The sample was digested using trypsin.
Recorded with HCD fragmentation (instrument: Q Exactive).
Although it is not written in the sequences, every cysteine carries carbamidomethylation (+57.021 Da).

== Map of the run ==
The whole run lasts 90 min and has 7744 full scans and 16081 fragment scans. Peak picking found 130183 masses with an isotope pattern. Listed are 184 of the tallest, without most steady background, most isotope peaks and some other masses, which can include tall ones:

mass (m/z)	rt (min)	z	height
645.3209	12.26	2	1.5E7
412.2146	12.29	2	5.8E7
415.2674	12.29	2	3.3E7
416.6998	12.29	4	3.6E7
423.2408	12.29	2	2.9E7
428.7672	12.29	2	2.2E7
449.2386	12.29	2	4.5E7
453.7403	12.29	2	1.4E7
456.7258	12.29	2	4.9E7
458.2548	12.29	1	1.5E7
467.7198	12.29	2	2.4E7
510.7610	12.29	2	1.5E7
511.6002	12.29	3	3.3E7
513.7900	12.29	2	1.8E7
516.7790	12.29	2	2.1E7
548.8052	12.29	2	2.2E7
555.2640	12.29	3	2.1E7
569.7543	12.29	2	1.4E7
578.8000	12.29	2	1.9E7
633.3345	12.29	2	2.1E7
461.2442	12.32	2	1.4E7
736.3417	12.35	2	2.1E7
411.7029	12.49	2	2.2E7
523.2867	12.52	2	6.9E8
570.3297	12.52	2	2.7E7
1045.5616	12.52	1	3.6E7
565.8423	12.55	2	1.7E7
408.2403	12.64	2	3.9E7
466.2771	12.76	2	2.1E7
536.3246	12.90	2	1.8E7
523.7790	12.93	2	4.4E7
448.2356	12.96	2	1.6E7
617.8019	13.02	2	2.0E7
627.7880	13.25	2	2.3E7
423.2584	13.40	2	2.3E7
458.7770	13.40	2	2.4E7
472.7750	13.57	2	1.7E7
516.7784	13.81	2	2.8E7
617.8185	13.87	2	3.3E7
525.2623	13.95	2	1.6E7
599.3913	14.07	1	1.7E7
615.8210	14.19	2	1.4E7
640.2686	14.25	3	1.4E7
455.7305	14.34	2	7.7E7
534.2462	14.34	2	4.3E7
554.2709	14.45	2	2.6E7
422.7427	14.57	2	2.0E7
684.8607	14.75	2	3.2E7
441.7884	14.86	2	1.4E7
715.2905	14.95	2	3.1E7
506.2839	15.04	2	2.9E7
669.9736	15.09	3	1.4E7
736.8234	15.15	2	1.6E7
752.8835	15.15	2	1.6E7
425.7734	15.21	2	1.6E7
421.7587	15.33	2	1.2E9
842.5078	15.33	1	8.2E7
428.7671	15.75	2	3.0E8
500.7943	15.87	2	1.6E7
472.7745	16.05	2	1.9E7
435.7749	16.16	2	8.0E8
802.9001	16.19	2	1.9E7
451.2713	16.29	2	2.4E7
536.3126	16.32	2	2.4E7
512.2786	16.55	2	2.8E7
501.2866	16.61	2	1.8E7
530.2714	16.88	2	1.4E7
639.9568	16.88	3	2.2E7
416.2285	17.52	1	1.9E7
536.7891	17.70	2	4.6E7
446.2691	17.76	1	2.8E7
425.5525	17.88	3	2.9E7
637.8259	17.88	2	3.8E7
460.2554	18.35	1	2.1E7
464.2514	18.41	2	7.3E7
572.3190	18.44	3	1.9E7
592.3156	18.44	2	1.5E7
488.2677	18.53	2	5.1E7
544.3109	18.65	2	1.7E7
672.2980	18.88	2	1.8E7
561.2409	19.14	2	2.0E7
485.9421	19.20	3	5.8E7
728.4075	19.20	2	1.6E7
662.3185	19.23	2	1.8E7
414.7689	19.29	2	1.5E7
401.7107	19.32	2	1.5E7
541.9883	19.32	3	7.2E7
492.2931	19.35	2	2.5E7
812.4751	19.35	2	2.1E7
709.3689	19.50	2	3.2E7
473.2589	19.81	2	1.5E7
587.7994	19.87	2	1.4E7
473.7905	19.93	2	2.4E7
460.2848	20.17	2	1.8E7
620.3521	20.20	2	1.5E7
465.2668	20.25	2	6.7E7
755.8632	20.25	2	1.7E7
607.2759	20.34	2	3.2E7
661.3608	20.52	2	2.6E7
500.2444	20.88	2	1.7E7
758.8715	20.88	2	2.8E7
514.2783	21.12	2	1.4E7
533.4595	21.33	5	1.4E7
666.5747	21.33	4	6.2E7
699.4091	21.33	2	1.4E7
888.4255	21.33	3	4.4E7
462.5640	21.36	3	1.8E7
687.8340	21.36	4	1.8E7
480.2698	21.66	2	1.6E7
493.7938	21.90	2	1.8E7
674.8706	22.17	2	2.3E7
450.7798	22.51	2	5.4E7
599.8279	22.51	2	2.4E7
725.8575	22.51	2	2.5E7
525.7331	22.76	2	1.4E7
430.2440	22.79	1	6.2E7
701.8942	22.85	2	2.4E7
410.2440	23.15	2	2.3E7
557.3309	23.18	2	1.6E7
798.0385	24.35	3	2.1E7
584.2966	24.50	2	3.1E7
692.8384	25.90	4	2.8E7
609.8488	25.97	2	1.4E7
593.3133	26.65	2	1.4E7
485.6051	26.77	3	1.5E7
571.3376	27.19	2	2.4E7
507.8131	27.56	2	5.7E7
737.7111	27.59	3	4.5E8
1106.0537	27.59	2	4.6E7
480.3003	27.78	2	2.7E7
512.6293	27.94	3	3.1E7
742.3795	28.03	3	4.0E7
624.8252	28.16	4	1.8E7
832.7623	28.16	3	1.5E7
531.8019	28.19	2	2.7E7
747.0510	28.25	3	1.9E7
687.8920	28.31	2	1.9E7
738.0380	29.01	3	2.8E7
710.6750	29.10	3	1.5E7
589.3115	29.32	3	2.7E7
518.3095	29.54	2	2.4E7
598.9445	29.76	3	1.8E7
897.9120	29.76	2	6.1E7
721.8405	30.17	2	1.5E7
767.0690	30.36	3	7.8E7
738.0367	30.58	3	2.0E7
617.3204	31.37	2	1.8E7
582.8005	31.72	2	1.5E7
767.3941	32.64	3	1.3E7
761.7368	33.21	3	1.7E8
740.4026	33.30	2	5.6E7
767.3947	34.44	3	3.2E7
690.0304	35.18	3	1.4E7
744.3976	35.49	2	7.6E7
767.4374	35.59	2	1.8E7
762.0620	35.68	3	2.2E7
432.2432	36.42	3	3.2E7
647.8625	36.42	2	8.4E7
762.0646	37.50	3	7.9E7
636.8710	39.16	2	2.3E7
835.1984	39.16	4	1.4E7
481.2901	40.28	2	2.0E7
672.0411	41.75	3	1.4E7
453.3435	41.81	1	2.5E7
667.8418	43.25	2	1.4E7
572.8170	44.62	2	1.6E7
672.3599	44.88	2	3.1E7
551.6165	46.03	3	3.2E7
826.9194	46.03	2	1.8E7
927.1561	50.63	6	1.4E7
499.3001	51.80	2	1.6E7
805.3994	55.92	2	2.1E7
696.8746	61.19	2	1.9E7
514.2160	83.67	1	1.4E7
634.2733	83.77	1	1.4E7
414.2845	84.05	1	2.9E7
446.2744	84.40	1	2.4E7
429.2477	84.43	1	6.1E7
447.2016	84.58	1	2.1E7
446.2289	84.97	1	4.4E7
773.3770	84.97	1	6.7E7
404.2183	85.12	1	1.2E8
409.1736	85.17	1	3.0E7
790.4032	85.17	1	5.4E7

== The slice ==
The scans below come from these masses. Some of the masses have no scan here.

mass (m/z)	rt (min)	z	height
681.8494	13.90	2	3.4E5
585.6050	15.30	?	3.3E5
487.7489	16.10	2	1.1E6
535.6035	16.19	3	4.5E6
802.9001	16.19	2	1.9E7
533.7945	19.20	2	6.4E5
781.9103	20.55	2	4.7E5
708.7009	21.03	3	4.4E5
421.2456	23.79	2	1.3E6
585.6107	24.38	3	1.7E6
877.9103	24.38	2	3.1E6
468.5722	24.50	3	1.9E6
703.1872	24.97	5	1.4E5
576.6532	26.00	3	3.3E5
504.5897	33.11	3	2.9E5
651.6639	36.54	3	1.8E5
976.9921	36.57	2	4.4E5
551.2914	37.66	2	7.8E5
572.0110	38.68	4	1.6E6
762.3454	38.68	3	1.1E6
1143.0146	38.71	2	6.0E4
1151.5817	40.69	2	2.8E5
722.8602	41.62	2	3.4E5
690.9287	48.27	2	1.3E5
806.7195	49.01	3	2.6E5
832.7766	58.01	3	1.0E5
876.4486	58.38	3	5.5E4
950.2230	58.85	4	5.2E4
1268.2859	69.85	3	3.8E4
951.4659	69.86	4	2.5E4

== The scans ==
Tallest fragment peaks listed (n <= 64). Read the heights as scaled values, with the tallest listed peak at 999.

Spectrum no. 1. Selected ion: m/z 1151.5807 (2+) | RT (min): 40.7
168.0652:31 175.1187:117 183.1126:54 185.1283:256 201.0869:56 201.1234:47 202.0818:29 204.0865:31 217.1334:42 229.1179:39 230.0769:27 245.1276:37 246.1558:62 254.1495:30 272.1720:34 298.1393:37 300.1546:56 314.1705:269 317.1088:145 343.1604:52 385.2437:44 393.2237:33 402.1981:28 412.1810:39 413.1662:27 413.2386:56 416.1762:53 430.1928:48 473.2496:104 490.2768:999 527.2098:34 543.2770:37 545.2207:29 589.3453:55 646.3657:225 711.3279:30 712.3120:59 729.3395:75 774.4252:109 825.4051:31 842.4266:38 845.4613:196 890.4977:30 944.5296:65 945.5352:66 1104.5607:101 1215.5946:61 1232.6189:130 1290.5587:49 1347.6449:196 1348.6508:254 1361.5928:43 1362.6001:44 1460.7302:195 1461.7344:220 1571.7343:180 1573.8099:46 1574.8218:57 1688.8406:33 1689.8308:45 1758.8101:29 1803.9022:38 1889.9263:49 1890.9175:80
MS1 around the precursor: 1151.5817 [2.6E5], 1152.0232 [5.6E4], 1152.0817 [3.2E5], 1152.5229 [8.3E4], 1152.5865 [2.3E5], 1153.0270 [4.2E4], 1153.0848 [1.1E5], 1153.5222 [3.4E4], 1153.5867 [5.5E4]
Top hit: LAEVSNDIIDQCVAQGVPFAR
Reliability: 0.99
Fragment matches: y1 (175.1187) | b2 (185.1283) | AE internal (201.0869) | EV-CO internal (201.1234) | SN internal (202.0818) | PF-CO internal (217.1334) | EV internal (229.1179) | ND internal (230.0769) | PF internal (245.1276) | y2 (246.1558) | GVP internal (254.1495) | AEV internal (300.1546) | b3 (314.1705) | SND internal (317.1088) | NDI internal (343.1604) | a4 (385.2437) | y3 (393.2237) | b4 (413.2386) | VSND internal (416.1762) | EVSN internal (430.1928) | y4-NH3 (473.2496) | y4 (490.2768) | y5 (589.3453) | y6 (646.3657) | b7-H2O (711.3279) | b7-NH3 (712.3120) | b7 (729.3395) | y7 (774.4252) | b8-NH3 (825.4051) | b8 (842.4266) | y8 (845.4613) | y9 (944.5296) | y9 13C (945.5352) | y10 (1104.5607) | y11-NH3 (1215.5946) | y11 (1232.6189) | y12 (1347.6449) | y12 13C (1348.6508) | y13 (1460.7302) | y13 13C (1461.7344) | y14 (1573.8099) | y14 13C (1574.8218) | y15 (1688.8406) | y15 13C (1689.8308) | y17 (1889.9263) | y17 13C (1890.9175)

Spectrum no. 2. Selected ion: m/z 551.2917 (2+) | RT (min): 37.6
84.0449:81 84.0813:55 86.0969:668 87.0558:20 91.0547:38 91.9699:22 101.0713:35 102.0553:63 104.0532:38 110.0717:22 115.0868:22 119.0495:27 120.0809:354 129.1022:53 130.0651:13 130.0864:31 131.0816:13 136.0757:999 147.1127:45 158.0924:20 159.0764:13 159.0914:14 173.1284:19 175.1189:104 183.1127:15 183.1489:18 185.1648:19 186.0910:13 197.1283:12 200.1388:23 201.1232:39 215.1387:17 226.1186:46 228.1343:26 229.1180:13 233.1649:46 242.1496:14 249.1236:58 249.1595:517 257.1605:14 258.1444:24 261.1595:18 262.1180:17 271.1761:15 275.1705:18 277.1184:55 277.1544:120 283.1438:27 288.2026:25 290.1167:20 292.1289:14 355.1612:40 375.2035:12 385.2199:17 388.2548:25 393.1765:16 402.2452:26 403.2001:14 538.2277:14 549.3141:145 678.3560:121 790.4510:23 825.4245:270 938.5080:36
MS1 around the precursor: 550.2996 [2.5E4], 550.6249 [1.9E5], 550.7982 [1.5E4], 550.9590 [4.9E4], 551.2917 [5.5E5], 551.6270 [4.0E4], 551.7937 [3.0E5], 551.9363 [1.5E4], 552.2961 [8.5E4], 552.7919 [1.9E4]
Top hit: YLFEFNIR
Reliability: 0.99
Fragment matches: imm E-H2O (84.0449) | imm L/I (86.0969) | imm N (87.0558) | imm E (102.0553) | imm F (120.0809) | imm Y (136.0757) | y1-NH3 (158.0924) | y1 (175.1189) | NI-CO internal (200.1388) | NI internal (228.1343) | LF-CO internal (233.1649) | FE-CO internal (249.1236) | a2 (249.1595) | LF internal (261.1595) | FN internal (262.1180) | y2-NH3 (271.1761) | FE internal (277.1184) | b2 (277.1544) | y2 (288.2026) | FNI internal (375.2035) | y3-NH3 (385.2199) | y3 (402.2452) | FEFN internal (538.2277) | y4 (549.3141) | y5 (678.3560) | y6 (825.4245) | y7 (938.5080)

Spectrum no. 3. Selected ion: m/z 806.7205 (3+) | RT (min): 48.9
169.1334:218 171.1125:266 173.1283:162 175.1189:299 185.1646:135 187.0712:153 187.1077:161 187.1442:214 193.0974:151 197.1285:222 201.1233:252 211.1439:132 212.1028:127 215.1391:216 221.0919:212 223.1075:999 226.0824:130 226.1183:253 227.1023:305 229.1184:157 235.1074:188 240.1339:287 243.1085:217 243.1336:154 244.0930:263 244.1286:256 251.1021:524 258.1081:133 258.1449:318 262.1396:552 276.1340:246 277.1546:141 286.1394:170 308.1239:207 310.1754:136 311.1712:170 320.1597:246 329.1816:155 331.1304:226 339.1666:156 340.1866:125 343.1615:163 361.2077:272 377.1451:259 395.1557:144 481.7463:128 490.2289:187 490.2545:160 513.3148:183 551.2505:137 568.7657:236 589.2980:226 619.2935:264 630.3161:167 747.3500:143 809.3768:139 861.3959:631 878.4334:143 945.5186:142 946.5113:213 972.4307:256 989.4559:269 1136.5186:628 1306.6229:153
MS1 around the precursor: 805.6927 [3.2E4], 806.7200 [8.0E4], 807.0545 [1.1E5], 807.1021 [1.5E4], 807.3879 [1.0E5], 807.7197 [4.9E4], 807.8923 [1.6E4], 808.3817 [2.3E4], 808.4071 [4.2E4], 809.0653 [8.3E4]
Top hit: SYGSIVGYVADGIFQNQEEVDK
Reliability: 0.99
Fragment matches: VA internal (171.1125) | SI-CO internal (173.1283) | AD internal (187.0712) | YG-CO internal (193.0974) | SI internal (201.1233) | YG internal (221.0919) | a2 (223.1075) | EV internal (229.1184) | GSI-H2O internal (240.1339) | QN internal (243.1085) | ADG internal (244.0930) | y2-H2O (244.1286) | b2 (251.1021) | QE internal (258.1081) | GSI internal (258.1449) | y2 (262.1396) | FQ internal (276.1340) | VAD internal (286.1394) | b3 (308.1239) | VGY internal (320.1597) | VADG internal (343.1615) | y3 (361.2077) | b4-H2O (377.1451) | b4 (395.1557) | b5-H2O (490.2289) | y4 (490.2545) | y9(2+) (568.7657) | b6-H2O (589.2980) | y5 (619.2935) | y6 (747.3500) | b8-H2O (809.3768) | y7 (861.3959) | y8-NH3 (972.4307) | y8 (989.4559) | y9 (1136.5186) | y11 (1306.6229)

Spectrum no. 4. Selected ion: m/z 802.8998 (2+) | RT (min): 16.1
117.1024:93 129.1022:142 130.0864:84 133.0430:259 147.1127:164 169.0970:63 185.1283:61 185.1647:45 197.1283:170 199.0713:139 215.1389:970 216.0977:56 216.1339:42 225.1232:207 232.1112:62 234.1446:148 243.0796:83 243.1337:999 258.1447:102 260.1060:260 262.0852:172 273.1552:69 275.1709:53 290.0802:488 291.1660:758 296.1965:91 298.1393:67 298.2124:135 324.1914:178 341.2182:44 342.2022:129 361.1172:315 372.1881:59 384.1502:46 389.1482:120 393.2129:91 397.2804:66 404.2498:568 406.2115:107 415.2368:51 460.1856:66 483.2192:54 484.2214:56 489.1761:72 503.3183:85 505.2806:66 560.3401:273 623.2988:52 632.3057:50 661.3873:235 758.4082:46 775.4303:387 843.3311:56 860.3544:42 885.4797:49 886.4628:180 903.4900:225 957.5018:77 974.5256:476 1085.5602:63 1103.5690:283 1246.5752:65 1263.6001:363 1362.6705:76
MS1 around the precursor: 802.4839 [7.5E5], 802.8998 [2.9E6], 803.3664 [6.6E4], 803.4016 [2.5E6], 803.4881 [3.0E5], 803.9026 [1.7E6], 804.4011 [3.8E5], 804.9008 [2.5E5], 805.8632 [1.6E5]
Top hit: ELVCEAQNTGVIGSK
Reliability: 0.99
Fragment matches: y1-H2O (129.1022) | y1-NH3 (130.0864) | imm C(cam) (133.0430) | y1 (147.1127) | a2 (215.1389) | NT internal (216.0977) | y2-H2O (216.1339) | b2-H2O (225.1232) | VC-CO internal (232.1112) | y2 (234.1446) | b2 (243.1337) | TGV internal (258.1447) | VC internal (260.1060) | CE-CO internal (262.0852) | y3-H2O (273.1552) | CE internal (290.0802) | y3 (291.1660) | b3-H2O (324.1914) | b3 (342.2022) | CEA internal (361.1172) | NTGV internal (372.1881) | VCE internal (389.1482) | y4 (404.2498) | VCEA internal (460.1856) | b4-H2O (484.2214) | CEAQ internal (489.1761) | y5 (503.3183) | y6 (560.3401) | y12-H2O(2+) (623.2988) | y12(2+) (632.3057) | y7 (661.3873) | y8-NH3 (758.4082) | y8 (775.4303) | y9-H2O (885.4797) | y9-NH3 (886.4628) | y9 (903.4900) | y10-NH3 (957.5018) | y10 (974.5256) | y11-H2O (1085.5602) | y11 (1103.5690) | y12-NH3 (1246.5752) | y12 (1263.6001) | y13 (1362.6705)

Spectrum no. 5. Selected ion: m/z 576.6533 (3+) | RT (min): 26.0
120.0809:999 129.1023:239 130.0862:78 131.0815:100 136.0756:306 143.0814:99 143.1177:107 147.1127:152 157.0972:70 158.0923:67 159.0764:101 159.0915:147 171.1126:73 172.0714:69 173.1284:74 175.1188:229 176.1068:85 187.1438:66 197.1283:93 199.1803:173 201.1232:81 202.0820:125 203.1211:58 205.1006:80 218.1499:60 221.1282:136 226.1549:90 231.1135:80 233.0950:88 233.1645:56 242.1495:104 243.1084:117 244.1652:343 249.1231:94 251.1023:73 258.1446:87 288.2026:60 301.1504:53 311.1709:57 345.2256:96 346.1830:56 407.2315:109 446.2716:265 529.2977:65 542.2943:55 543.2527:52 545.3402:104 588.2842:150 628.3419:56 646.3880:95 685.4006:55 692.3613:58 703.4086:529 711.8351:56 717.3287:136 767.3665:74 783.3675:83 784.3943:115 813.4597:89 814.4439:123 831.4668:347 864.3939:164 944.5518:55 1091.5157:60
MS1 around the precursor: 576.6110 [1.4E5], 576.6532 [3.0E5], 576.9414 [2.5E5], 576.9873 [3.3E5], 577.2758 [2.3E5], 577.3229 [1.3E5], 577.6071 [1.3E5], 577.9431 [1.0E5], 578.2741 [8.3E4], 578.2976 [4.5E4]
Top hit: AAVSNVGNALQGTVTGLR
Reliability: 0.99
Fragment matches: b2 (143.0814) | y1-NH3 (158.0923) | y1 (175.1188) | b3 (242.1495) | GNA internal (243.1084) | AVS internal (258.1446) | y2 (288.2026) | VSN internal (301.1504) | b4-H2O (311.1709) | y3 (345.2256) | y8-H2O(2+) (407.2315) | y4 (446.2716) | b6 (542.2943) | y5 (545.3402) | y6 (646.3880) | y7-H2O (685.4006) | y7 (703.4086) | b9-NH3 (767.3665) | b9 (784.3943) | y8-H2O (813.4597) | y8-NH3 (814.4439) | y8 (831.4668) | y9 (944.5518)

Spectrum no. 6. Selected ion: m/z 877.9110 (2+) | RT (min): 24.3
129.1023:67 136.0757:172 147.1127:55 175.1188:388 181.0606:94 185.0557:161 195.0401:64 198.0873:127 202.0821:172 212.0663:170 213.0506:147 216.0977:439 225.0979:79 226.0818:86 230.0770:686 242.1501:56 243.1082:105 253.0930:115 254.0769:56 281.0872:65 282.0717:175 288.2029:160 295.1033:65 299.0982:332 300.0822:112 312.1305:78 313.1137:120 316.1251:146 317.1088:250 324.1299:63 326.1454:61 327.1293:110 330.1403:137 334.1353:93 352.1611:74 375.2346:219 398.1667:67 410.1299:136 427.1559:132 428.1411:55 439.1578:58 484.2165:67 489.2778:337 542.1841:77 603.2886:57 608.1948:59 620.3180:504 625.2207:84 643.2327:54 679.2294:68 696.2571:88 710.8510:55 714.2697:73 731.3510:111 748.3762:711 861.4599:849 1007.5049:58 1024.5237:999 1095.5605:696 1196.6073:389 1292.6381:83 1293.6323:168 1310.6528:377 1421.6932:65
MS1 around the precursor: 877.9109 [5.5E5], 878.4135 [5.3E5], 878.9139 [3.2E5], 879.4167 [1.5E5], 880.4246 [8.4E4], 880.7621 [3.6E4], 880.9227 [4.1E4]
Top hit: DNSQNTAYLQMNSLR
Reliability: 0.99
Fragment matches: imm Y (136.0757) | y1 (175.1188) | SQ-H2O internal (198.0873) | a2 (202.0821) | b2-H2O (212.0663) | b2-NH3 (213.0506) | SQ internal (216.0977) | b2 (230.0770) | LQ internal (242.1501) | QN internal (243.1082) | y2 (288.2029) | b3-H2O (299.0982) | b3-NH3 (300.0822) | NSQ-H2O internal (312.1305) | b3 (317.1088) | NSQ internal (330.1403) | y3 (375.2346) | b4-H2O (427.1559) | b4-NH3 (428.1411) | y4 (489.2778) | b5-NH3 (542.1841) | y5-NH3 (603.2886) | y5 (620.3180) | b6-NH3 (643.2327) | y12-H2O(2+) (710.8510) | b7-NH3 (714.2697) | y6-NH3 (731.3510) | y6 (748.3762) | y7 (861.4599) | y8-NH3 (1007.5049) | y8 (1024.5237) | y9 (1095.5605) | y10 (1196.6073) | y11-H2O (1292.6381) | y11-NH3 (1293.6323) | y11 (1310.6528) | y12-NH3 (1421.6932)

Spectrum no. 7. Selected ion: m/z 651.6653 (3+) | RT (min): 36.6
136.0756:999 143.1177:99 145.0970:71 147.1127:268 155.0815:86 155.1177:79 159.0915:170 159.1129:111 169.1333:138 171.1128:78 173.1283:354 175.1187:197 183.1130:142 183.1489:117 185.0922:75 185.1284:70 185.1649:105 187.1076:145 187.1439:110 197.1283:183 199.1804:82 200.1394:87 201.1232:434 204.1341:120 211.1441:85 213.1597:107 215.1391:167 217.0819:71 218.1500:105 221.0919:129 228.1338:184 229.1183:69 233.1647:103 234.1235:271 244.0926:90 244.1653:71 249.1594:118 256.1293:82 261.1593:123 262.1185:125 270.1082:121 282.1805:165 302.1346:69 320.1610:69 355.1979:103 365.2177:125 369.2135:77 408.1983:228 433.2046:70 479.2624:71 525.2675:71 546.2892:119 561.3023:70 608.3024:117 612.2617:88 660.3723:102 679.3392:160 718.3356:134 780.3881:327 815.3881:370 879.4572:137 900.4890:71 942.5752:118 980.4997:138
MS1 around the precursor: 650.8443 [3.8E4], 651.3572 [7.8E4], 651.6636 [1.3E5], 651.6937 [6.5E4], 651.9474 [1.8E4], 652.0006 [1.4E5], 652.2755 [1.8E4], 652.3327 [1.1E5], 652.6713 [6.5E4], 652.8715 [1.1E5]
Top hit: YGVAGVLVYTDPGDINDGK
Reliability: 0.90
Fragment matches: imm Y (136.0756) | y1 (147.1127) | y2-NH3 (187.1076) | y2 (204.1341) | b2 (221.0919) | GVA internal (228.1338) | DPG internal (270.1082) | y3-NH3 (302.1346) | b3 (320.1610) | y8(2+) (408.1983) | y4 (433.2046) | y5 (546.2892) | PGDIND internal (612.2617) | b7 (660.3723) | y7 (718.3356) | y8 (815.3881)

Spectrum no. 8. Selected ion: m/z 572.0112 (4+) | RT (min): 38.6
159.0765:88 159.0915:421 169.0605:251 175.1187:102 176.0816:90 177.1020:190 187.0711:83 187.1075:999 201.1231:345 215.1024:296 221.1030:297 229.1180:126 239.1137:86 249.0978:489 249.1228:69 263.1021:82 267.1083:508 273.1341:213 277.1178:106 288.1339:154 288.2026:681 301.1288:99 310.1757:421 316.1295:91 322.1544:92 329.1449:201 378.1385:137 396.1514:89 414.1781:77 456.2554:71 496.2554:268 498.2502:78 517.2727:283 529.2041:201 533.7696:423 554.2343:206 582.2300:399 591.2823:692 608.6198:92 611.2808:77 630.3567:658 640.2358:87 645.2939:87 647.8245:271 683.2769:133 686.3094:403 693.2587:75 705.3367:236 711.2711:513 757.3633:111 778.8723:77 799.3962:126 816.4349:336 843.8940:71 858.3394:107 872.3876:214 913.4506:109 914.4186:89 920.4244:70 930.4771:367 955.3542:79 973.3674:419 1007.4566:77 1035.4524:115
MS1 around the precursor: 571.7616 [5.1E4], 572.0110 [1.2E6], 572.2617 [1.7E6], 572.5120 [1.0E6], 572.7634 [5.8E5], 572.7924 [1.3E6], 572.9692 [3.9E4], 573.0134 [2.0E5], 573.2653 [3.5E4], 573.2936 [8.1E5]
Top hit: EGFEHEFDIDALRDDWYK
Reliability: 0.99
Fragment matches: a2 (159.0765) | imm W (159.0915) | b2-H2O (169.0605) | b2 (187.0711) | y2 (310.1757) | b3-H2O (316.1295) | EHE-H2O internal (378.1385) | EHE internal (396.1514) | FEH internal (414.1781) | DALR internal (456.2554) | y3 (496.2554) | y7(2+) (498.2502) | HEFD internal (529.2041) | y8(2+) (533.7696) | b5-H2O (582.2300) | y9(2+) (591.2823) | y4 (611.2808) | y10(2+) (647.8245) | y11(2+) (705.3367) | b6-H2O (711.2711) | y12(2+) (778.8723) | b7-H2O (858.3394) | b8-H2O (973.3674)
Looks chimeric with: DVNWLNDLR (2+), giving y1 (175.1187) | b2 (215.1024) | y2 (288.2026) | b3 (329.1449) | y4 (517.2727) | y5 (630.3567) | y6 (816.4349) | y7 (930.4771)

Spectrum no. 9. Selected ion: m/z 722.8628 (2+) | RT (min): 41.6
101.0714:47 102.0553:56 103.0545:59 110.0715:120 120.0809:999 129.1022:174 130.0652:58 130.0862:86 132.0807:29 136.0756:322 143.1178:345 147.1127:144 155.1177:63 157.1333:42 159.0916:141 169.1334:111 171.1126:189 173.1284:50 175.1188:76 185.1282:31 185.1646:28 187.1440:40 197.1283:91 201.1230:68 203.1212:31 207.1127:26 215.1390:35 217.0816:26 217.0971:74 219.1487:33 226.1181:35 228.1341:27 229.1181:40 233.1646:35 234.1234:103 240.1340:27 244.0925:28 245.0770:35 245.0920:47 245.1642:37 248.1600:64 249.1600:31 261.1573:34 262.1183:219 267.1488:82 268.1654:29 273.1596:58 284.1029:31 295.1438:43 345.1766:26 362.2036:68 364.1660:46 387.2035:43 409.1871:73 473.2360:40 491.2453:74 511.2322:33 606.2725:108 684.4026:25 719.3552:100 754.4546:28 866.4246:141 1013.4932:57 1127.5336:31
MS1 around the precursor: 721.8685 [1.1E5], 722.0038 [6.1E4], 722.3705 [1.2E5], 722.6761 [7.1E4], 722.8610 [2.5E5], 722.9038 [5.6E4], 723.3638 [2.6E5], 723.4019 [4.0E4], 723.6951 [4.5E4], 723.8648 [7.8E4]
Top hit: AVFNFFLDENTK
Reliability: 0.99
Fragment matches: imm E (102.0553) | imm F (120.0809) | y1-H2O (129.1022) | y1-NH3 (130.0862) | a2 (143.1178) | y1 (147.1127) | b2 (171.1126) | LD-CO internal (201.1230) | DE-CO internal (217.0816) | LD internal (229.1181) | FL-CO internal (233.1646) | FN-CO internal (234.1234) | EN internal (244.0925) | DE internal (245.0770) | y2 (248.1600) | FL internal (261.1573) | FN internal (262.1183) | FF-CO internal (267.1488) | FF internal (295.1438) | y3-NH3 (345.1766) | y3 (362.2036) | FNF internal (409.1871) | y4-H2O (473.2360) | y4 (491.2453) | y5 (606.2725) | y6 (719.3552) | y7 (866.4246) | y8 (1013.4932) | y9 (1127.5336)

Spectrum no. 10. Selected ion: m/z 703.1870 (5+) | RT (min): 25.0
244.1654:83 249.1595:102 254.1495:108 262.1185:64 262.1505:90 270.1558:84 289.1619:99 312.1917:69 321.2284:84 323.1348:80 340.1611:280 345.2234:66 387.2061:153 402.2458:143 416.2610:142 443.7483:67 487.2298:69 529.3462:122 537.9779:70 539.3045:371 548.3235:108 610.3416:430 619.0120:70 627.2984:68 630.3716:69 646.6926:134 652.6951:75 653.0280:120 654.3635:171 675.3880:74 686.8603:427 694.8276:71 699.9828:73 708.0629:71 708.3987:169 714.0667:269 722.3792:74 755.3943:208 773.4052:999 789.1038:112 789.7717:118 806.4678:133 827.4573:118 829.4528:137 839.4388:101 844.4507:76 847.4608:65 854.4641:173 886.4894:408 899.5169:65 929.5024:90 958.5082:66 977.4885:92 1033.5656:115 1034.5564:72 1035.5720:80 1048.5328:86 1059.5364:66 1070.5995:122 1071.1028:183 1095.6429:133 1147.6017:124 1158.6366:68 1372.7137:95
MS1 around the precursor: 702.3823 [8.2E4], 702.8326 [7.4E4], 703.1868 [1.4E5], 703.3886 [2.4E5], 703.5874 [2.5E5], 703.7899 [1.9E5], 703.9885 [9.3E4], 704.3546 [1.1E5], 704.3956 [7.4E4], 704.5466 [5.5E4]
Top hit: KPLTAEDVKPKPIGHWGTIAPQNFIYAHLNR
Reliability: 0.99
Fragment matches: NF internal (262.1185) | y4(2+) (270.1558) | y2 (289.1619) | PLT internal (312.1917) | b3-H2O (321.2284) | PQN internal (340.1611) | y6(2+) (387.2061) | y3 (402.2458) | y7(2+) (443.7483) | PQNF internal (487.2298) | b15(3+) (537.9779) | y4 (539.3045) | y5 (610.3416) | b17(3+) (619.0120) | PLTAED internal (627.2984) | PKPIGH internal (630.3716) | b18(3+) (652.6951) | b18(3+) 13C (653.0280) | y11(2+) (686.8603) | b20(3+) (714.0667) | y12(2+) (722.3792) | b7 (755.3943) | y6 (773.4052) | b22(3+) (789.1038) | b15(2+) (806.4678) | b8 (854.4641) | y7 (886.4894) | y8 (1033.5656) | b20(2+) (1070.5995) | b20(2+) 13C (1071.1028) | y9 (1147.6017) | y11 (1372.7137)

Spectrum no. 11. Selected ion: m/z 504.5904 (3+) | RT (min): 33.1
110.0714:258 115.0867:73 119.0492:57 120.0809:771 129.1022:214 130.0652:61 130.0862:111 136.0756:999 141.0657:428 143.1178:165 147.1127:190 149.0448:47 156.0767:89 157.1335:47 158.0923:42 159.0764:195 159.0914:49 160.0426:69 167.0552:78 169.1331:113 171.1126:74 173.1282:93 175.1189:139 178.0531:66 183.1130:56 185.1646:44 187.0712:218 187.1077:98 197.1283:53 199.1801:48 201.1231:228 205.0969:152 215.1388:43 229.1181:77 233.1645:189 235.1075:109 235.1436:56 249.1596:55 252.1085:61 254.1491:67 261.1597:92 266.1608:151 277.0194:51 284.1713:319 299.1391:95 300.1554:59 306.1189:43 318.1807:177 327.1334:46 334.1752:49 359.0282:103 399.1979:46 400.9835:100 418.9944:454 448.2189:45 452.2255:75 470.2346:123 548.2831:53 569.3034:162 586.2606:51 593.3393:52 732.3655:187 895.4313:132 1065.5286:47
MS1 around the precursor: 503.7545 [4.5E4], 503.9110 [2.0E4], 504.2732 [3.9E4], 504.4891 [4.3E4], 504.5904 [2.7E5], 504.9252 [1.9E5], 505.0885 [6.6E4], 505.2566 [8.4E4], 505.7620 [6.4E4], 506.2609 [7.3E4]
Top hit: ADLFGLYYVADHK
Reliability: 0.99
Fragment matches: imm H (110.0714) | imm F (120.0809) | y1-H2O (129.1022) | y1-NH3 (130.0862) | imm Y (136.0756) | GL-CO internal (143.1178) | y1 (147.1127) | a2 (159.0764) | GL internal (171.1126) | b2 (187.0712) | DL-CO internal (201.1231) | FG internal (205.0969) | DL internal (229.1181) | LF-CO internal (233.1645) | LF internal (261.1597) | y2-H2O (266.1608) | y2 (284.1713) | YY-CO internal (299.1391) | b3 (300.1554) | LFG internal (318.1807) | YY internal (327.1334) | GLY internal (334.1752) | y3 (399.1979) | y7(2+) (448.2189) | y4-H2O (452.2255) | y4 (470.2346) | y5 (569.3034) | y6 (732.3655) | y7 (895.4313) | y9 (1065.5286)

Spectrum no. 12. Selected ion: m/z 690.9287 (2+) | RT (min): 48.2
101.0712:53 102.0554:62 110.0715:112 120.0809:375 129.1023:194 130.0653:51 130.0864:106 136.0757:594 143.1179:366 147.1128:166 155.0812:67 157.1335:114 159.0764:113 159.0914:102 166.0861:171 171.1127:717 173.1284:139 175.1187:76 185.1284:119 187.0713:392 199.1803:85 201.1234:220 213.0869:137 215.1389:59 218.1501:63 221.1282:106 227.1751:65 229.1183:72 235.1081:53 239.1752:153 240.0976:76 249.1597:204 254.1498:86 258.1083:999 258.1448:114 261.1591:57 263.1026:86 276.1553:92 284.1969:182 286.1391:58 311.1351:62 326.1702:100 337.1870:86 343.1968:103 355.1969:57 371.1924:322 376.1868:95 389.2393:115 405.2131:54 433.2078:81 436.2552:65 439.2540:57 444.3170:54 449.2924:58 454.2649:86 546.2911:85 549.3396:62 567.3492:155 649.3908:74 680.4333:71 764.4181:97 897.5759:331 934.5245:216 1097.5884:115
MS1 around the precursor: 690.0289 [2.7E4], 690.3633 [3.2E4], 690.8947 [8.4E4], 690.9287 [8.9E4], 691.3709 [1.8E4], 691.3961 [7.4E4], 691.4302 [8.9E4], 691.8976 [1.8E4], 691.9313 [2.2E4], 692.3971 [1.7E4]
Top hit: no reliable match

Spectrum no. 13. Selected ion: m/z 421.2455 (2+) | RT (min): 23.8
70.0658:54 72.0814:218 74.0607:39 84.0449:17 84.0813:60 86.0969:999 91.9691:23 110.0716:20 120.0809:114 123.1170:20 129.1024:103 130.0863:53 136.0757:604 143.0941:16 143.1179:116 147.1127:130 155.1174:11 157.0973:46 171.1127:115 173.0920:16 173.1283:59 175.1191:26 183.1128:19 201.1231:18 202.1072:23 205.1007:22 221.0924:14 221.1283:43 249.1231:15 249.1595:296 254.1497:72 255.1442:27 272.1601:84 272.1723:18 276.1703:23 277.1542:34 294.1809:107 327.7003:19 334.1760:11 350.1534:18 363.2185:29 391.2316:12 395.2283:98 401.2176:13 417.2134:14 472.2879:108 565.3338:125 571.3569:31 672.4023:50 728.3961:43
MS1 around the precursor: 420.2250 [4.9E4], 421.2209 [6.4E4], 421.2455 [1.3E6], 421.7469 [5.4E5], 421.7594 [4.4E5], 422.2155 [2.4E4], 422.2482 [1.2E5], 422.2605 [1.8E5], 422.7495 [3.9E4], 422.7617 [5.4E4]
Top hit: LYGITFK
Reliability: 0.99
Fragment matches: imm T (74.0607) | imm K-NH3 (84.0813) | imm L/I (86.0969) | imm F (120.0809) | y1-H2O (129.1024) | y1-NH3 (130.0863) | imm Y (136.0757) | y1 (147.1127) | YG internal (221.0924) | TF-CO internal (221.1283) | TF internal (249.1231) | a2 (249.1595) | y2-H2O (276.1703) | b2 (277.1542) | y2 (294.1809) | b3 (334.1760) | y3 (395.2283) | y5 (565.3338) | y6 (728.3961)
Looks chimeric with: VATVSLPR (2+), giving b2 (171.1127) | y1 (175.1191) | b3 (272.1601) | y2 (272.1723) | y4 (472.2879) | y5 (571.3569) | y6 (672.4023)

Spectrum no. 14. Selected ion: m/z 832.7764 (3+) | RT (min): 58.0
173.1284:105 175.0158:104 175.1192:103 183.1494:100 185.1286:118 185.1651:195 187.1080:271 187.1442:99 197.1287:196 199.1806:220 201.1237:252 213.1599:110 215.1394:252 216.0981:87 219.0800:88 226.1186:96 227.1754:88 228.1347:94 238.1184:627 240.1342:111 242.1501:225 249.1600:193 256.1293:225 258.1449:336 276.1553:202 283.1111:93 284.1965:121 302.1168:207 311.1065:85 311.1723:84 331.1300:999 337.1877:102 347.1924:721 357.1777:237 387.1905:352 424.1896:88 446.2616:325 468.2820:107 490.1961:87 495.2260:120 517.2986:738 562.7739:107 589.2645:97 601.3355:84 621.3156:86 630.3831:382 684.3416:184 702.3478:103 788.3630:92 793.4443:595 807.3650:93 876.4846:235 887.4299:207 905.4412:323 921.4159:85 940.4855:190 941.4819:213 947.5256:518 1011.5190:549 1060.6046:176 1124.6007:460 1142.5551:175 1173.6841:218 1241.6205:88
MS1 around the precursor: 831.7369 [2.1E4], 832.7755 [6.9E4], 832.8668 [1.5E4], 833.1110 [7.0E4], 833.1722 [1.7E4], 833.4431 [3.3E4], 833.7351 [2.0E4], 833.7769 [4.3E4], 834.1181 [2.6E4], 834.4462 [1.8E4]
Top hit: VSTSMTINAPASVLLAM(ox)YIAVAEK
Reliability: 0.90
Fragment matches: LA internal (185.1286) | VL-CO internal (185.1651) | b2 (187.1080) | TI-CO internal (187.1442) | TI-H2O internal (197.1287) | LL-CO internal (199.1806) | VL internal (213.1599) | TI internal (215.1394) | SM internal (219.0800) | LL internal (227.1754) | IN internal (228.1347) | PAS-H2O internal (238.1184) | APA internal (240.1342) | AVA internal (242.1501) | PAS internal (256.1293) | y2-H2O (258.1449) | y2 (276.1553) | M(ox)Y-CO internal (283.1111) | IAV internal (284.1965) | M(ox)Y internal (311.1065) | y3 (347.1924) | b4-H2O (357.1777) | M(ox)YI internal (424.1896) | y4 (446.2616) | PASVL internal (468.2820) | LAM(ox)Y internal (495.2260) | y5 (517.2986) | b6-H2O (589.2645) | y6 (630.3831) | b7-H2O (702.3478) | y7 (793.4443) | y8-CH4SO (876.4846) | b9-H2O (887.4299) | b9 (905.4412) | y8 (940.4855) | y8 13C (941.4819) | y9-CH4SO (947.5256) | y9 (1011.5190) | y10-CH4SO (1060.6046) | y10 (1124.6007) | b12-H2O (1142.5551) | y11-CH4SO (1173.6841) | b13-H2O (1241.6205)

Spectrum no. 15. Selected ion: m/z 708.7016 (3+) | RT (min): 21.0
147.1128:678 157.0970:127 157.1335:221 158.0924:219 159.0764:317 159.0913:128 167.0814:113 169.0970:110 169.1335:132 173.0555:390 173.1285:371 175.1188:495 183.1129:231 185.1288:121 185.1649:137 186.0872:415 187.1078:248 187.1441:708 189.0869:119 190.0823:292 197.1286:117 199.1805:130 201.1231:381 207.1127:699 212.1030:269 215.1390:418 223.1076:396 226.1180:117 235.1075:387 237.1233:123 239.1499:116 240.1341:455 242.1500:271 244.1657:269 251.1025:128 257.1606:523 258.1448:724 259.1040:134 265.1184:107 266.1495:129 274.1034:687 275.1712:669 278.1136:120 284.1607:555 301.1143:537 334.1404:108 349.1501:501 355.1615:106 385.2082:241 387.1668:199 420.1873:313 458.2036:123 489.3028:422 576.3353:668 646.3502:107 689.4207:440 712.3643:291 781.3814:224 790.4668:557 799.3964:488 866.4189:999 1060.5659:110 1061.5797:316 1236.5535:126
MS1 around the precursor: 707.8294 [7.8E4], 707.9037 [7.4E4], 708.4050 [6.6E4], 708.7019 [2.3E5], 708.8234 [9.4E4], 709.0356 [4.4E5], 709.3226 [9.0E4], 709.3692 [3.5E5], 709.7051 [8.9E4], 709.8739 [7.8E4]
Top hit: N(deam)GQKPSVSYTGDVTISTIQK
Reliability: 0.98
Fragment matches: y1 (147.1128) | b2 (173.0555) | y2-H2O (257.1606) | y2-NH3 (258.1448) | PSV-H2O internal (266.1495) | TGD internal (274.1034) | y2 (275.1712) | PSV internal (284.1607) | b3 (301.1143) | y4 (489.3028) | y5 (576.3353) | y6 (689.4207) | b7 (712.3643) | b8-H2O (781.3814) | y7 (790.4668) | b8 (799.3964) | y10 (1061.5797)

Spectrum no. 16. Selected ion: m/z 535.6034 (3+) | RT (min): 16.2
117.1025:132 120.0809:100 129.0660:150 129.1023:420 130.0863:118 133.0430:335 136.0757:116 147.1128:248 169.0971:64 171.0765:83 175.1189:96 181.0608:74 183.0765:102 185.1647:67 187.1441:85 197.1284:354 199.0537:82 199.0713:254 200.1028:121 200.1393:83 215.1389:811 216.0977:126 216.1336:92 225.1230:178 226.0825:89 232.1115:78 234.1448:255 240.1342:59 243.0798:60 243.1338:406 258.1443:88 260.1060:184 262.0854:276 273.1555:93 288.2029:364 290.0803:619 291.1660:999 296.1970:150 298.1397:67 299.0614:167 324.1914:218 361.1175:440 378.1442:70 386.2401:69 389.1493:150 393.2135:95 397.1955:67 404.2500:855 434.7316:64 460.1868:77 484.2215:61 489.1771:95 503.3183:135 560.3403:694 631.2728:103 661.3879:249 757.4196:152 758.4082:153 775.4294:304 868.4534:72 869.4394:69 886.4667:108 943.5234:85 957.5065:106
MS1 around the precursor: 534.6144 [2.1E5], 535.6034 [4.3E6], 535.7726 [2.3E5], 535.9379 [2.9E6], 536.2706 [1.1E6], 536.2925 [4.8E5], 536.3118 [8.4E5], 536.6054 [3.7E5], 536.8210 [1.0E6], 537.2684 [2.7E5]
The same neutral mass as scan 4, in a different charge state and at about the same time. Shared peaks include scan 4's y1, y2, y3, y4, y5, y6, y7 and y8.
Top hit: ELVCEAQNTGVIGSK
Reliability: 0.99
Fragment matches: y1-H2O (129.1023) | y1-NH3 (130.0863) | imm C(cam) (133.0430) | y1 (147.1128) | AQ internal (200.1028) | a2 (215.1389) | NT internal (216.0977) | y2-H2O (216.1336) | b2-H2O (225.1230) | VC-CO internal (232.1115) | y2 (234.1448) | TGV-H2O internal (240.1342) | b2 (243.1338) | TGV internal (258.1443) | VC internal (260.1060) | CE-CO internal (262.0854) | y3-H2O (273.1555) | CE internal (290.0803) | y3 (291.1660) | b3-H2O (324.1914) | CEA internal (361.1175) | y4-H2O (386.2401) | VCE internal (389.1493) | y4 (404.2500) | VCEA internal (460.1868) | b4-H2O (484.2215) | CEAQ internal (489.1771) | y5 (503.3183) | y6 (560.3403) | b5 (631.2728) | y7 (661.3879) | y8-H2O (757.4196) | y8-NH3 (758.4082) | y8 (775.4294) | y9-NH3 (886.4667) | y10-NH3 (957.5065)

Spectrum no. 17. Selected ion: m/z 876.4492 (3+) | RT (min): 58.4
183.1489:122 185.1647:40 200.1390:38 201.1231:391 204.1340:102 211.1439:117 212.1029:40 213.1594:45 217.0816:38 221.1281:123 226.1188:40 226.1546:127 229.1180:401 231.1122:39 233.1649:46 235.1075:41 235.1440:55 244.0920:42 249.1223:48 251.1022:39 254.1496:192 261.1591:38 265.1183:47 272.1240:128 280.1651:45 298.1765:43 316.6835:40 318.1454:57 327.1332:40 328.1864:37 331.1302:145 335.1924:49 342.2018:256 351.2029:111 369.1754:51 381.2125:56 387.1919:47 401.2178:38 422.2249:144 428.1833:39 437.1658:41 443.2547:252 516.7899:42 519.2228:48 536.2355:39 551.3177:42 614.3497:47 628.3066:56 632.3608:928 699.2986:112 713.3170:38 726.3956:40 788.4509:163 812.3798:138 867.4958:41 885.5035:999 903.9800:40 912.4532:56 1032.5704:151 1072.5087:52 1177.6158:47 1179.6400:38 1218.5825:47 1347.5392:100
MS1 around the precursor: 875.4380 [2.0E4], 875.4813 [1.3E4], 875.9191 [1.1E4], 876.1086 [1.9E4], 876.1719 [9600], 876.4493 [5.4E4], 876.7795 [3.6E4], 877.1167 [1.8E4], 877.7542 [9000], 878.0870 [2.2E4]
Top hit: VGDTYYLVNSSFTFFPGVPLSTSK with an M+1 precursor
Reliability: 0.85
Fragment matches: PL-CO internal (183.1489) | LV-CO internal (185.1647) | LS internal (201.1231) | PL internal (211.1439) | LV internal (213.1594) | DT internal (217.0816) | FT-CO internal (221.1281) | FT-H2O internal (231.1122) | SF internal (235.1075) | FT internal (249.1223) | PGV internal (254.1496) | TY internal (265.1183) | b3 (272.1240) | PLS-H2O internal (280.1651) | PLS internal (298.1765) | y6(2+) (316.6835) | YY internal (327.1332) | y3 (335.1924) | PGVP internal (351.2029) | FPGV internal (401.2178) | y4 (422.2249) | TYY internal (428.1833) | GDTY internal (437.1658) | y9(2+) (443.2547) | y10(2+) (516.7899) | b5 (536.2355) | PGVPLS internal (551.3177) | y6-H2O (614.3497) | y6 (632.3608) | b6 (699.2986) | y8 (788.4509) | b7 (812.3798) | y9-H2O (867.4958) | y9 (885.5035) | y10 (1032.5704) | y11 (1179.6400)

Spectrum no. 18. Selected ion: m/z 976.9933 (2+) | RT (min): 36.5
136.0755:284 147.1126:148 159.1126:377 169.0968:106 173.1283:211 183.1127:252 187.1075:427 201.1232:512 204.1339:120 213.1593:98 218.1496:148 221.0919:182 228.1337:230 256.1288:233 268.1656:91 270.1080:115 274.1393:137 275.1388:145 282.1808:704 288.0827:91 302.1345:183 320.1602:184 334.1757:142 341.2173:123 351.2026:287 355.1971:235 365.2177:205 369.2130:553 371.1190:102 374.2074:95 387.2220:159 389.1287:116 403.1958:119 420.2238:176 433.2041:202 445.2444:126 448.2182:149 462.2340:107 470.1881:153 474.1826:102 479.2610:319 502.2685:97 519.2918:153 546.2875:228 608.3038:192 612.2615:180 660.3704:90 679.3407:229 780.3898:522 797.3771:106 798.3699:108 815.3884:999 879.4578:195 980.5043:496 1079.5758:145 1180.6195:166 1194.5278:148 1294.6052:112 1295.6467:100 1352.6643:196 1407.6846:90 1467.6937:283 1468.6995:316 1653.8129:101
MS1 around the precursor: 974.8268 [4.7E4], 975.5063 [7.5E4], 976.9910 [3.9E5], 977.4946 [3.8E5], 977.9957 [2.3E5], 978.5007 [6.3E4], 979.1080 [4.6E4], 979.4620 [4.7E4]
Same neutral mass as scan 7, in a different charge state and at about the same time. Shared peaks include that scan's b2, b3, b7, y1, y2, y4, y5 and y8.
Top hit: YGVAGVLVYTDPGDINDGK
Reliability: 0.90
Fragment matches: imm Y (136.0755) | y1 (147.1126) | y2-NH3 (187.1075) | y2 (204.1339) | b2 (221.0919) | GVA internal (228.1337) | DPG internal (270.1080) | y3-NH3 (302.1345) | b3 (320.1602) | AGVL internal (341.2173) | a5 (420.2238) | y4 (433.2041) | b5 (448.2182) | y5 (546.2875) | PGDIND internal (612.2615) | b7 (660.3704) | y8-H2O (797.3771) | y8 (815.3884) | y11 (1194.5278) | b14 (1407.6846)

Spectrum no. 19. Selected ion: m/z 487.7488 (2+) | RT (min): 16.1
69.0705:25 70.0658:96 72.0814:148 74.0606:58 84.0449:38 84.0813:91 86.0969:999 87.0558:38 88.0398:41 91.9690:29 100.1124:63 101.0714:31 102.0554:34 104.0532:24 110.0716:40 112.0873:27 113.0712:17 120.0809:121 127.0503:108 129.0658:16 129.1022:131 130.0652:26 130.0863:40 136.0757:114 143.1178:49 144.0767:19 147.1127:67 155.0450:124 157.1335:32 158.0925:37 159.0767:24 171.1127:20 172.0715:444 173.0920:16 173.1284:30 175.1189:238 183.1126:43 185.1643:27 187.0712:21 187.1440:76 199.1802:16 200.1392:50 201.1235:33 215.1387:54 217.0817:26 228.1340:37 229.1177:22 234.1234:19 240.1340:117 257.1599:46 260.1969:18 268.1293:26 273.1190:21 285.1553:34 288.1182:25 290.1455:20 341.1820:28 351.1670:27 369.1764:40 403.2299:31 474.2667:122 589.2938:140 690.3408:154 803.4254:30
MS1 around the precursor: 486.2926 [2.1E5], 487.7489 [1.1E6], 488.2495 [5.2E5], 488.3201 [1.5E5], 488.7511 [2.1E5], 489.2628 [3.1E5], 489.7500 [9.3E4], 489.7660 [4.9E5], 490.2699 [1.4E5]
Top hit: GNITDLEGR
Reliability: 0.98
Fragment matches: imm T (74.0606) | imm E-H2O (84.0449) | imm L/I (86.0969) | imm N (87.0558) | imm D (88.0398) | imm E (102.0554) | imm R-NH3 (112.0873) | a2 (144.0767) | b2-NH3 (155.0450) | y1-NH3 (158.0925) | EG-CO internal (159.0767) | b2 (172.0715) | y1 (175.1189) | EG internal (187.0712) | IT-CO internal (187.1440) | NI-CO internal (200.1392) | DL-CO internal (201.1235) | IT internal (215.1387) | TD internal (217.0817) | NI internal (228.1340) | DL internal (229.1177) | a3 (257.1599) | b3-NH3 (268.1293) | b3 (285.1553) | b4-NH3 (369.1764) | y4 (474.2667) | y5 (589.2938) | y6 (690.3408) | y7 (803.4254)

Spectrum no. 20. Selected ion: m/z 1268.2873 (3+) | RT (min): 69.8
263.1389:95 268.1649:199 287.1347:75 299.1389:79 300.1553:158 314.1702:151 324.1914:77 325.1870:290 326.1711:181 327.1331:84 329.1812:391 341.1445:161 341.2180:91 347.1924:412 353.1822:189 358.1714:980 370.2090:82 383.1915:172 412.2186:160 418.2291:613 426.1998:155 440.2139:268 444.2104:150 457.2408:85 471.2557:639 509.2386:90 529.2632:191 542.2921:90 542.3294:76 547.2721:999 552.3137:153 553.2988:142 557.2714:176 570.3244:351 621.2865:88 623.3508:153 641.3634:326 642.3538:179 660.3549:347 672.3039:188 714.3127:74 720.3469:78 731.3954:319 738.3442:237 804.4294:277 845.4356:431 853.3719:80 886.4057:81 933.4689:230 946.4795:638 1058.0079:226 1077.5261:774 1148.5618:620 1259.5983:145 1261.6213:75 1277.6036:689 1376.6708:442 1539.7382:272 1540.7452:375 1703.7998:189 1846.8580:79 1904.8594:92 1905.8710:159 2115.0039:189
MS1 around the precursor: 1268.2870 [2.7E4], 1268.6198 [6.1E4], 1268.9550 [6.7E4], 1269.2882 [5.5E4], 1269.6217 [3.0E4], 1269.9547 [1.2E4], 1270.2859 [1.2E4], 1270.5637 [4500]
Top hit: TQQIVAYESGLADVVDPLGGSYYVEAMTNAIEAEAK
Reliability: 0.99
Fragment matches: YV internal (263.1389) | PLG internal (268.1649) | TNA internal (287.1347) | YY-CO internal (299.1389) | LAD internal (300.1553) | DVV internal (314.1702) | PLGG internal (325.1870) | DPL internal (326.1711) | YY internal (327.1331) | y3-H2O (329.1812) | b3-NH3 (341.1445) | QIV internal (341.2180) | y3 (347.1924) | b3 (358.1714) | QQI internal (370.2090) | DPLG internal (383.1915) | PLGGS internal (412.2186) | y4 (418.2291) | YYV internal (426.1998) | b4 (471.2557) | y5-H2O (529.2632) | a5 (542.3294) | y5 (547.2721) | b5-H2O (552.3137) | b5-NH3 (553.2988) | b5 (570.3244) | b6-H2O (623.3508) | b6 (641.3634) | y6 (660.3549) | y7 (731.3954) | b7 (804.4294) | y8 (845.4356) | y16-H2O(2+) (886.4057) | b8 (933.4689) | y9 (946.4795) | b10 (1077.5261) | y11 (1148.5618) | y12-H2O (1259.5983) | y12 (1277.6036) | b13 (1376.6708) | y14 (1539.7382) | y14 13C (1540.7452) | y17 (1846.8580)

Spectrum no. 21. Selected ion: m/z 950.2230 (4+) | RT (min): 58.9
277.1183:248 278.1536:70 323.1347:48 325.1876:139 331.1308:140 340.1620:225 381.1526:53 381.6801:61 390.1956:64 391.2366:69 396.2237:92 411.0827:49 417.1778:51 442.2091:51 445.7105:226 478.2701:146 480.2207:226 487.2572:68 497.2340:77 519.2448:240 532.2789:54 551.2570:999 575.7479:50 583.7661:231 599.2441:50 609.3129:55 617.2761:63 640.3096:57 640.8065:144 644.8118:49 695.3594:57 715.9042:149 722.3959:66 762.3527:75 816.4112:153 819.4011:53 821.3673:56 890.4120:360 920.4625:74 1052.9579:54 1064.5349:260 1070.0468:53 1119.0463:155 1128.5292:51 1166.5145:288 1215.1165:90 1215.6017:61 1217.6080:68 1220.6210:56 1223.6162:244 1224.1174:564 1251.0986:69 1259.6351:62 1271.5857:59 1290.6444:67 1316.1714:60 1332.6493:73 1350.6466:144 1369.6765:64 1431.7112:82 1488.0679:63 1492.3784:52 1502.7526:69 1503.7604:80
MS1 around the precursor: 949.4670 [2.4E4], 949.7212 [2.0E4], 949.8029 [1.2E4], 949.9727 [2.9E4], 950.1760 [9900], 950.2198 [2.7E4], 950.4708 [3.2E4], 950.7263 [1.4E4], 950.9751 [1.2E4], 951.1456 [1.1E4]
Top hit: HNEVAPNQFELAPIFEETN(deam)LAVDHNMLLMSLMK with an M+1 precursor
Reliability: 0.55
Other candidates: HNEVAPNQFELAPIFEETNLAVDHNMLLMSLMK with an M+2 precursor (confidence 0.30)
Either deamidation, or the instrument picked a heavier isotope.
Fragment matches, assuming the first: FE internal (277.1183) | y2 (278.1536) | PNQ internal (340.1620) | b3 (381.1526) | b7(2+) (381.6801) | y3 (391.2366) | b8(2+) (445.7105) | y4 (478.2701) | b4 (480.2207) | PIFE internal (487.2572) | b9(2+) (519.2448) | y9-NH3(2+) (532.2789) | b5 (551.2570) | b10(2+) (583.7661) | y5 (609.3129) | b11(2+) (640.3096) | b11(2+) 13C (640.8065) | y6 (722.3959) | b7 (762.3527) | y21(3+) (816.4112) | b8 (890.4120) | y19(2+) (1119.0463) | b10 (1166.5145) | y21-H2O(2+) (1215.1165) | y21-NH3(2+) (1215.6017) | y10 (1217.6080) | y21(2+) (1224.1174) | y22-NH3(2+) (1251.0986) | y22(2+) (1259.6351) | y23(2+) (1316.1714) | y11 (1332.6493) | b12 (1350.6466) | y12 (1431.7112) | y13 (1502.7526) | y13 13C (1503.7604)

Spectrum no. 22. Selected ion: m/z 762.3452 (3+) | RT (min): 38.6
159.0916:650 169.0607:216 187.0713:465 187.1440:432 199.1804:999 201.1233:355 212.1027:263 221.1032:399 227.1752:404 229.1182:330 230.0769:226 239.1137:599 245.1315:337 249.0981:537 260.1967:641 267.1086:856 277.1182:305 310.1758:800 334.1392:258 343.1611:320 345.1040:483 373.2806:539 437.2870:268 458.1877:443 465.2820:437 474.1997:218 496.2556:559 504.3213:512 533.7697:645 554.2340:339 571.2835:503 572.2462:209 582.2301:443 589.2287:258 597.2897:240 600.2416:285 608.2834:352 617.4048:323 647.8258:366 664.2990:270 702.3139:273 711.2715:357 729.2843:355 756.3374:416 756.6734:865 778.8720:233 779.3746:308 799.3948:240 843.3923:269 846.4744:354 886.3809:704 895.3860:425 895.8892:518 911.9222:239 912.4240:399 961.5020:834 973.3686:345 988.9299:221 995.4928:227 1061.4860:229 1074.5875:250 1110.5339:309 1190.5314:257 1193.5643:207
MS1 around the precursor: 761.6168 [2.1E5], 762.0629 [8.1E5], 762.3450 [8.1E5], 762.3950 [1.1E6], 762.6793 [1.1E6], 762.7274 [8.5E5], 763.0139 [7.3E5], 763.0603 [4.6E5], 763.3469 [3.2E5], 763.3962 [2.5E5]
The same neutral mass as scan 8, at another charge and at about the same time. Shared peaks include that scan's b2, y2, y3, y8(2+), y10(2+) and y12(2+).
Top hit: EGFEHEFDIDALRDDWYK
Reliability: 0.99
Fragment matches: imm W (159.0916) | b2-H2O (169.0607) | b2 (187.0713) | y2 (310.1758) | b3 (334.1392) | y3 (496.2556) | y8(2+) (533.7697) | a5 (572.2462) | b5-H2O (582.2301) | b5 (600.2416) | y10(2+) (647.8258) | b12(2+) (702.3139) | b6-H2O (711.2715) | b6 (729.2843) | parent-H2O(3+) (756.3374) | parent-NH3(3+) (756.6734) | y12(2+) (778.8720) | y12(2+) 13C (779.3746) | y13(2+) (843.3923) | b15-H2O(2+) (886.3809) | b15(2+) (895.3860) | b15(2+) 13C (895.8892) | y14(2+) (911.9222) | y14(2+) 13C (912.4240) | b8-H2O (973.3686) | y7 (995.4928)

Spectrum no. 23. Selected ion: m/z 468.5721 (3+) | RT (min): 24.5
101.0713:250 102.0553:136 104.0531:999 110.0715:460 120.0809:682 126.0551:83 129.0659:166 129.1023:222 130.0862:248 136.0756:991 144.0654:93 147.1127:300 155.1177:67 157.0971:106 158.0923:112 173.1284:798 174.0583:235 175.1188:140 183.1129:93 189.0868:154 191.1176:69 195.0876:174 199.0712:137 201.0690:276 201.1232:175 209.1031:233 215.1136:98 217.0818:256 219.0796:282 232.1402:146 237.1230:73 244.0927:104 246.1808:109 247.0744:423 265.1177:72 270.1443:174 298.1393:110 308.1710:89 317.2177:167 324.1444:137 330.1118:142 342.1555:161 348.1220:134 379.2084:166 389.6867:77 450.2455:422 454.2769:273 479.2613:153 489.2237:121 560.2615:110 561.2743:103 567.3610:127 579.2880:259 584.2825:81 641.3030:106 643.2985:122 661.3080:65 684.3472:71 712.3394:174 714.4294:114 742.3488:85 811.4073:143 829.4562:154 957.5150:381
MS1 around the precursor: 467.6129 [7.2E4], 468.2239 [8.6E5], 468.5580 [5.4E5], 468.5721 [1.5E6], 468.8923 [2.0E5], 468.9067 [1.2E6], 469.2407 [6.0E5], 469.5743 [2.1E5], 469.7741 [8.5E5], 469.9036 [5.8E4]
Top hit: MDTVGADFLHAVK
Reliability: 0.99
Fragment matches: imm M (104.0531) | imm H (110.0715) | imm F (120.0809) | y1-H2O (129.1023) | y1-NH3 (130.0862) | y1 (147.1127) | a2 (219.0796) | GAD internal (244.0927) | y2 (246.1808) | b2 (247.0744) | HAV internal (308.1710) | y3 (317.2177) | b3-H2O (330.1118) | b3 (348.1220) | y4 (454.2769) | y9(2+) (479.2613) | y5 (567.3610) | y6 (714.4294) | y7 (829.4562) | y9 (957.5150)
Looks chimeric with: HGFFATYEAFGR (3+), giving y1 (175.1188) | b2 (195.0876) | y2 (232.1402) | b3 (342.1555) | y3 (379.2084) | y4 (450.2455) | b4 (489.2237) | b5 (560.2615) | y5 (579.2880) | b6 (661.3080) | y6 (742.3488)

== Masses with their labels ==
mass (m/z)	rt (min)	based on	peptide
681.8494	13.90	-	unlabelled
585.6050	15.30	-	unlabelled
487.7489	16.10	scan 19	GNITDLEGR
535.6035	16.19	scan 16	ELVCEAQNTGVIGSK
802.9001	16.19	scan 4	ELVCEAQNTGVIGSK
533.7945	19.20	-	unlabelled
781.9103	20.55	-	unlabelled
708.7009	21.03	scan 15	N(deam)GQKPSVSYTGDVTISTIQK
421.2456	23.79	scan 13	LYGITFK
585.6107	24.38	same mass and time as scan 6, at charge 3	DNSQNTAYLQMNSLR
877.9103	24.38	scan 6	DNSQNTAYLQMNSLR
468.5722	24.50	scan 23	MDTVGADFLHAVK
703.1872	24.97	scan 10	KPLTAEDVKPKPIGHWGTIAPQNFIYAHLNR
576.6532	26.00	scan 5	AAVSNVGNALQGTVTGLR
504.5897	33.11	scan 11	ADLFGLYYVADHK
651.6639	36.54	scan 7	YGVAGVLVYTDPGDINDGK
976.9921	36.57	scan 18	YGVAGVLVYTDPGDINDGK
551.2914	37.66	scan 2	YLFEFNIR
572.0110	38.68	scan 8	EGFEHEFDIDALRDDWYK
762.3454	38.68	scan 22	EGFEHEFDIDALRDDWYK
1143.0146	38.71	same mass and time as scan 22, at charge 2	EGFEHEFDIDALRDDWYK
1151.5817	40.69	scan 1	LAEVSNDIIDQCVAQGVPFAR
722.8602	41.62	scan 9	AVFNFFLDENTK
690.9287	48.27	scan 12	unlabelled
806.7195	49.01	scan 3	SYGSIVGYVADGIFQNQEEVDK
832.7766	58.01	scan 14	VSTSMTINAPASVLLAM(ox)YIAVAEK
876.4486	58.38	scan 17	VGDTYYLVNSSFTFFPGVPLSTSK with an M+1 precursor
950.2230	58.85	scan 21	HNEVAPNQFELAPIFEETN(deam)LAVDHNMLLMSLMK with an M+1 precursor (uncertain)
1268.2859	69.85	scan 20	TQQIVAYESGLADVVDPLGGSYYVEAMTNAIEAEAK
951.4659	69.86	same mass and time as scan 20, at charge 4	TQQIVAYESGLADVVDPLGGSYYVEAMTNAIEAEAK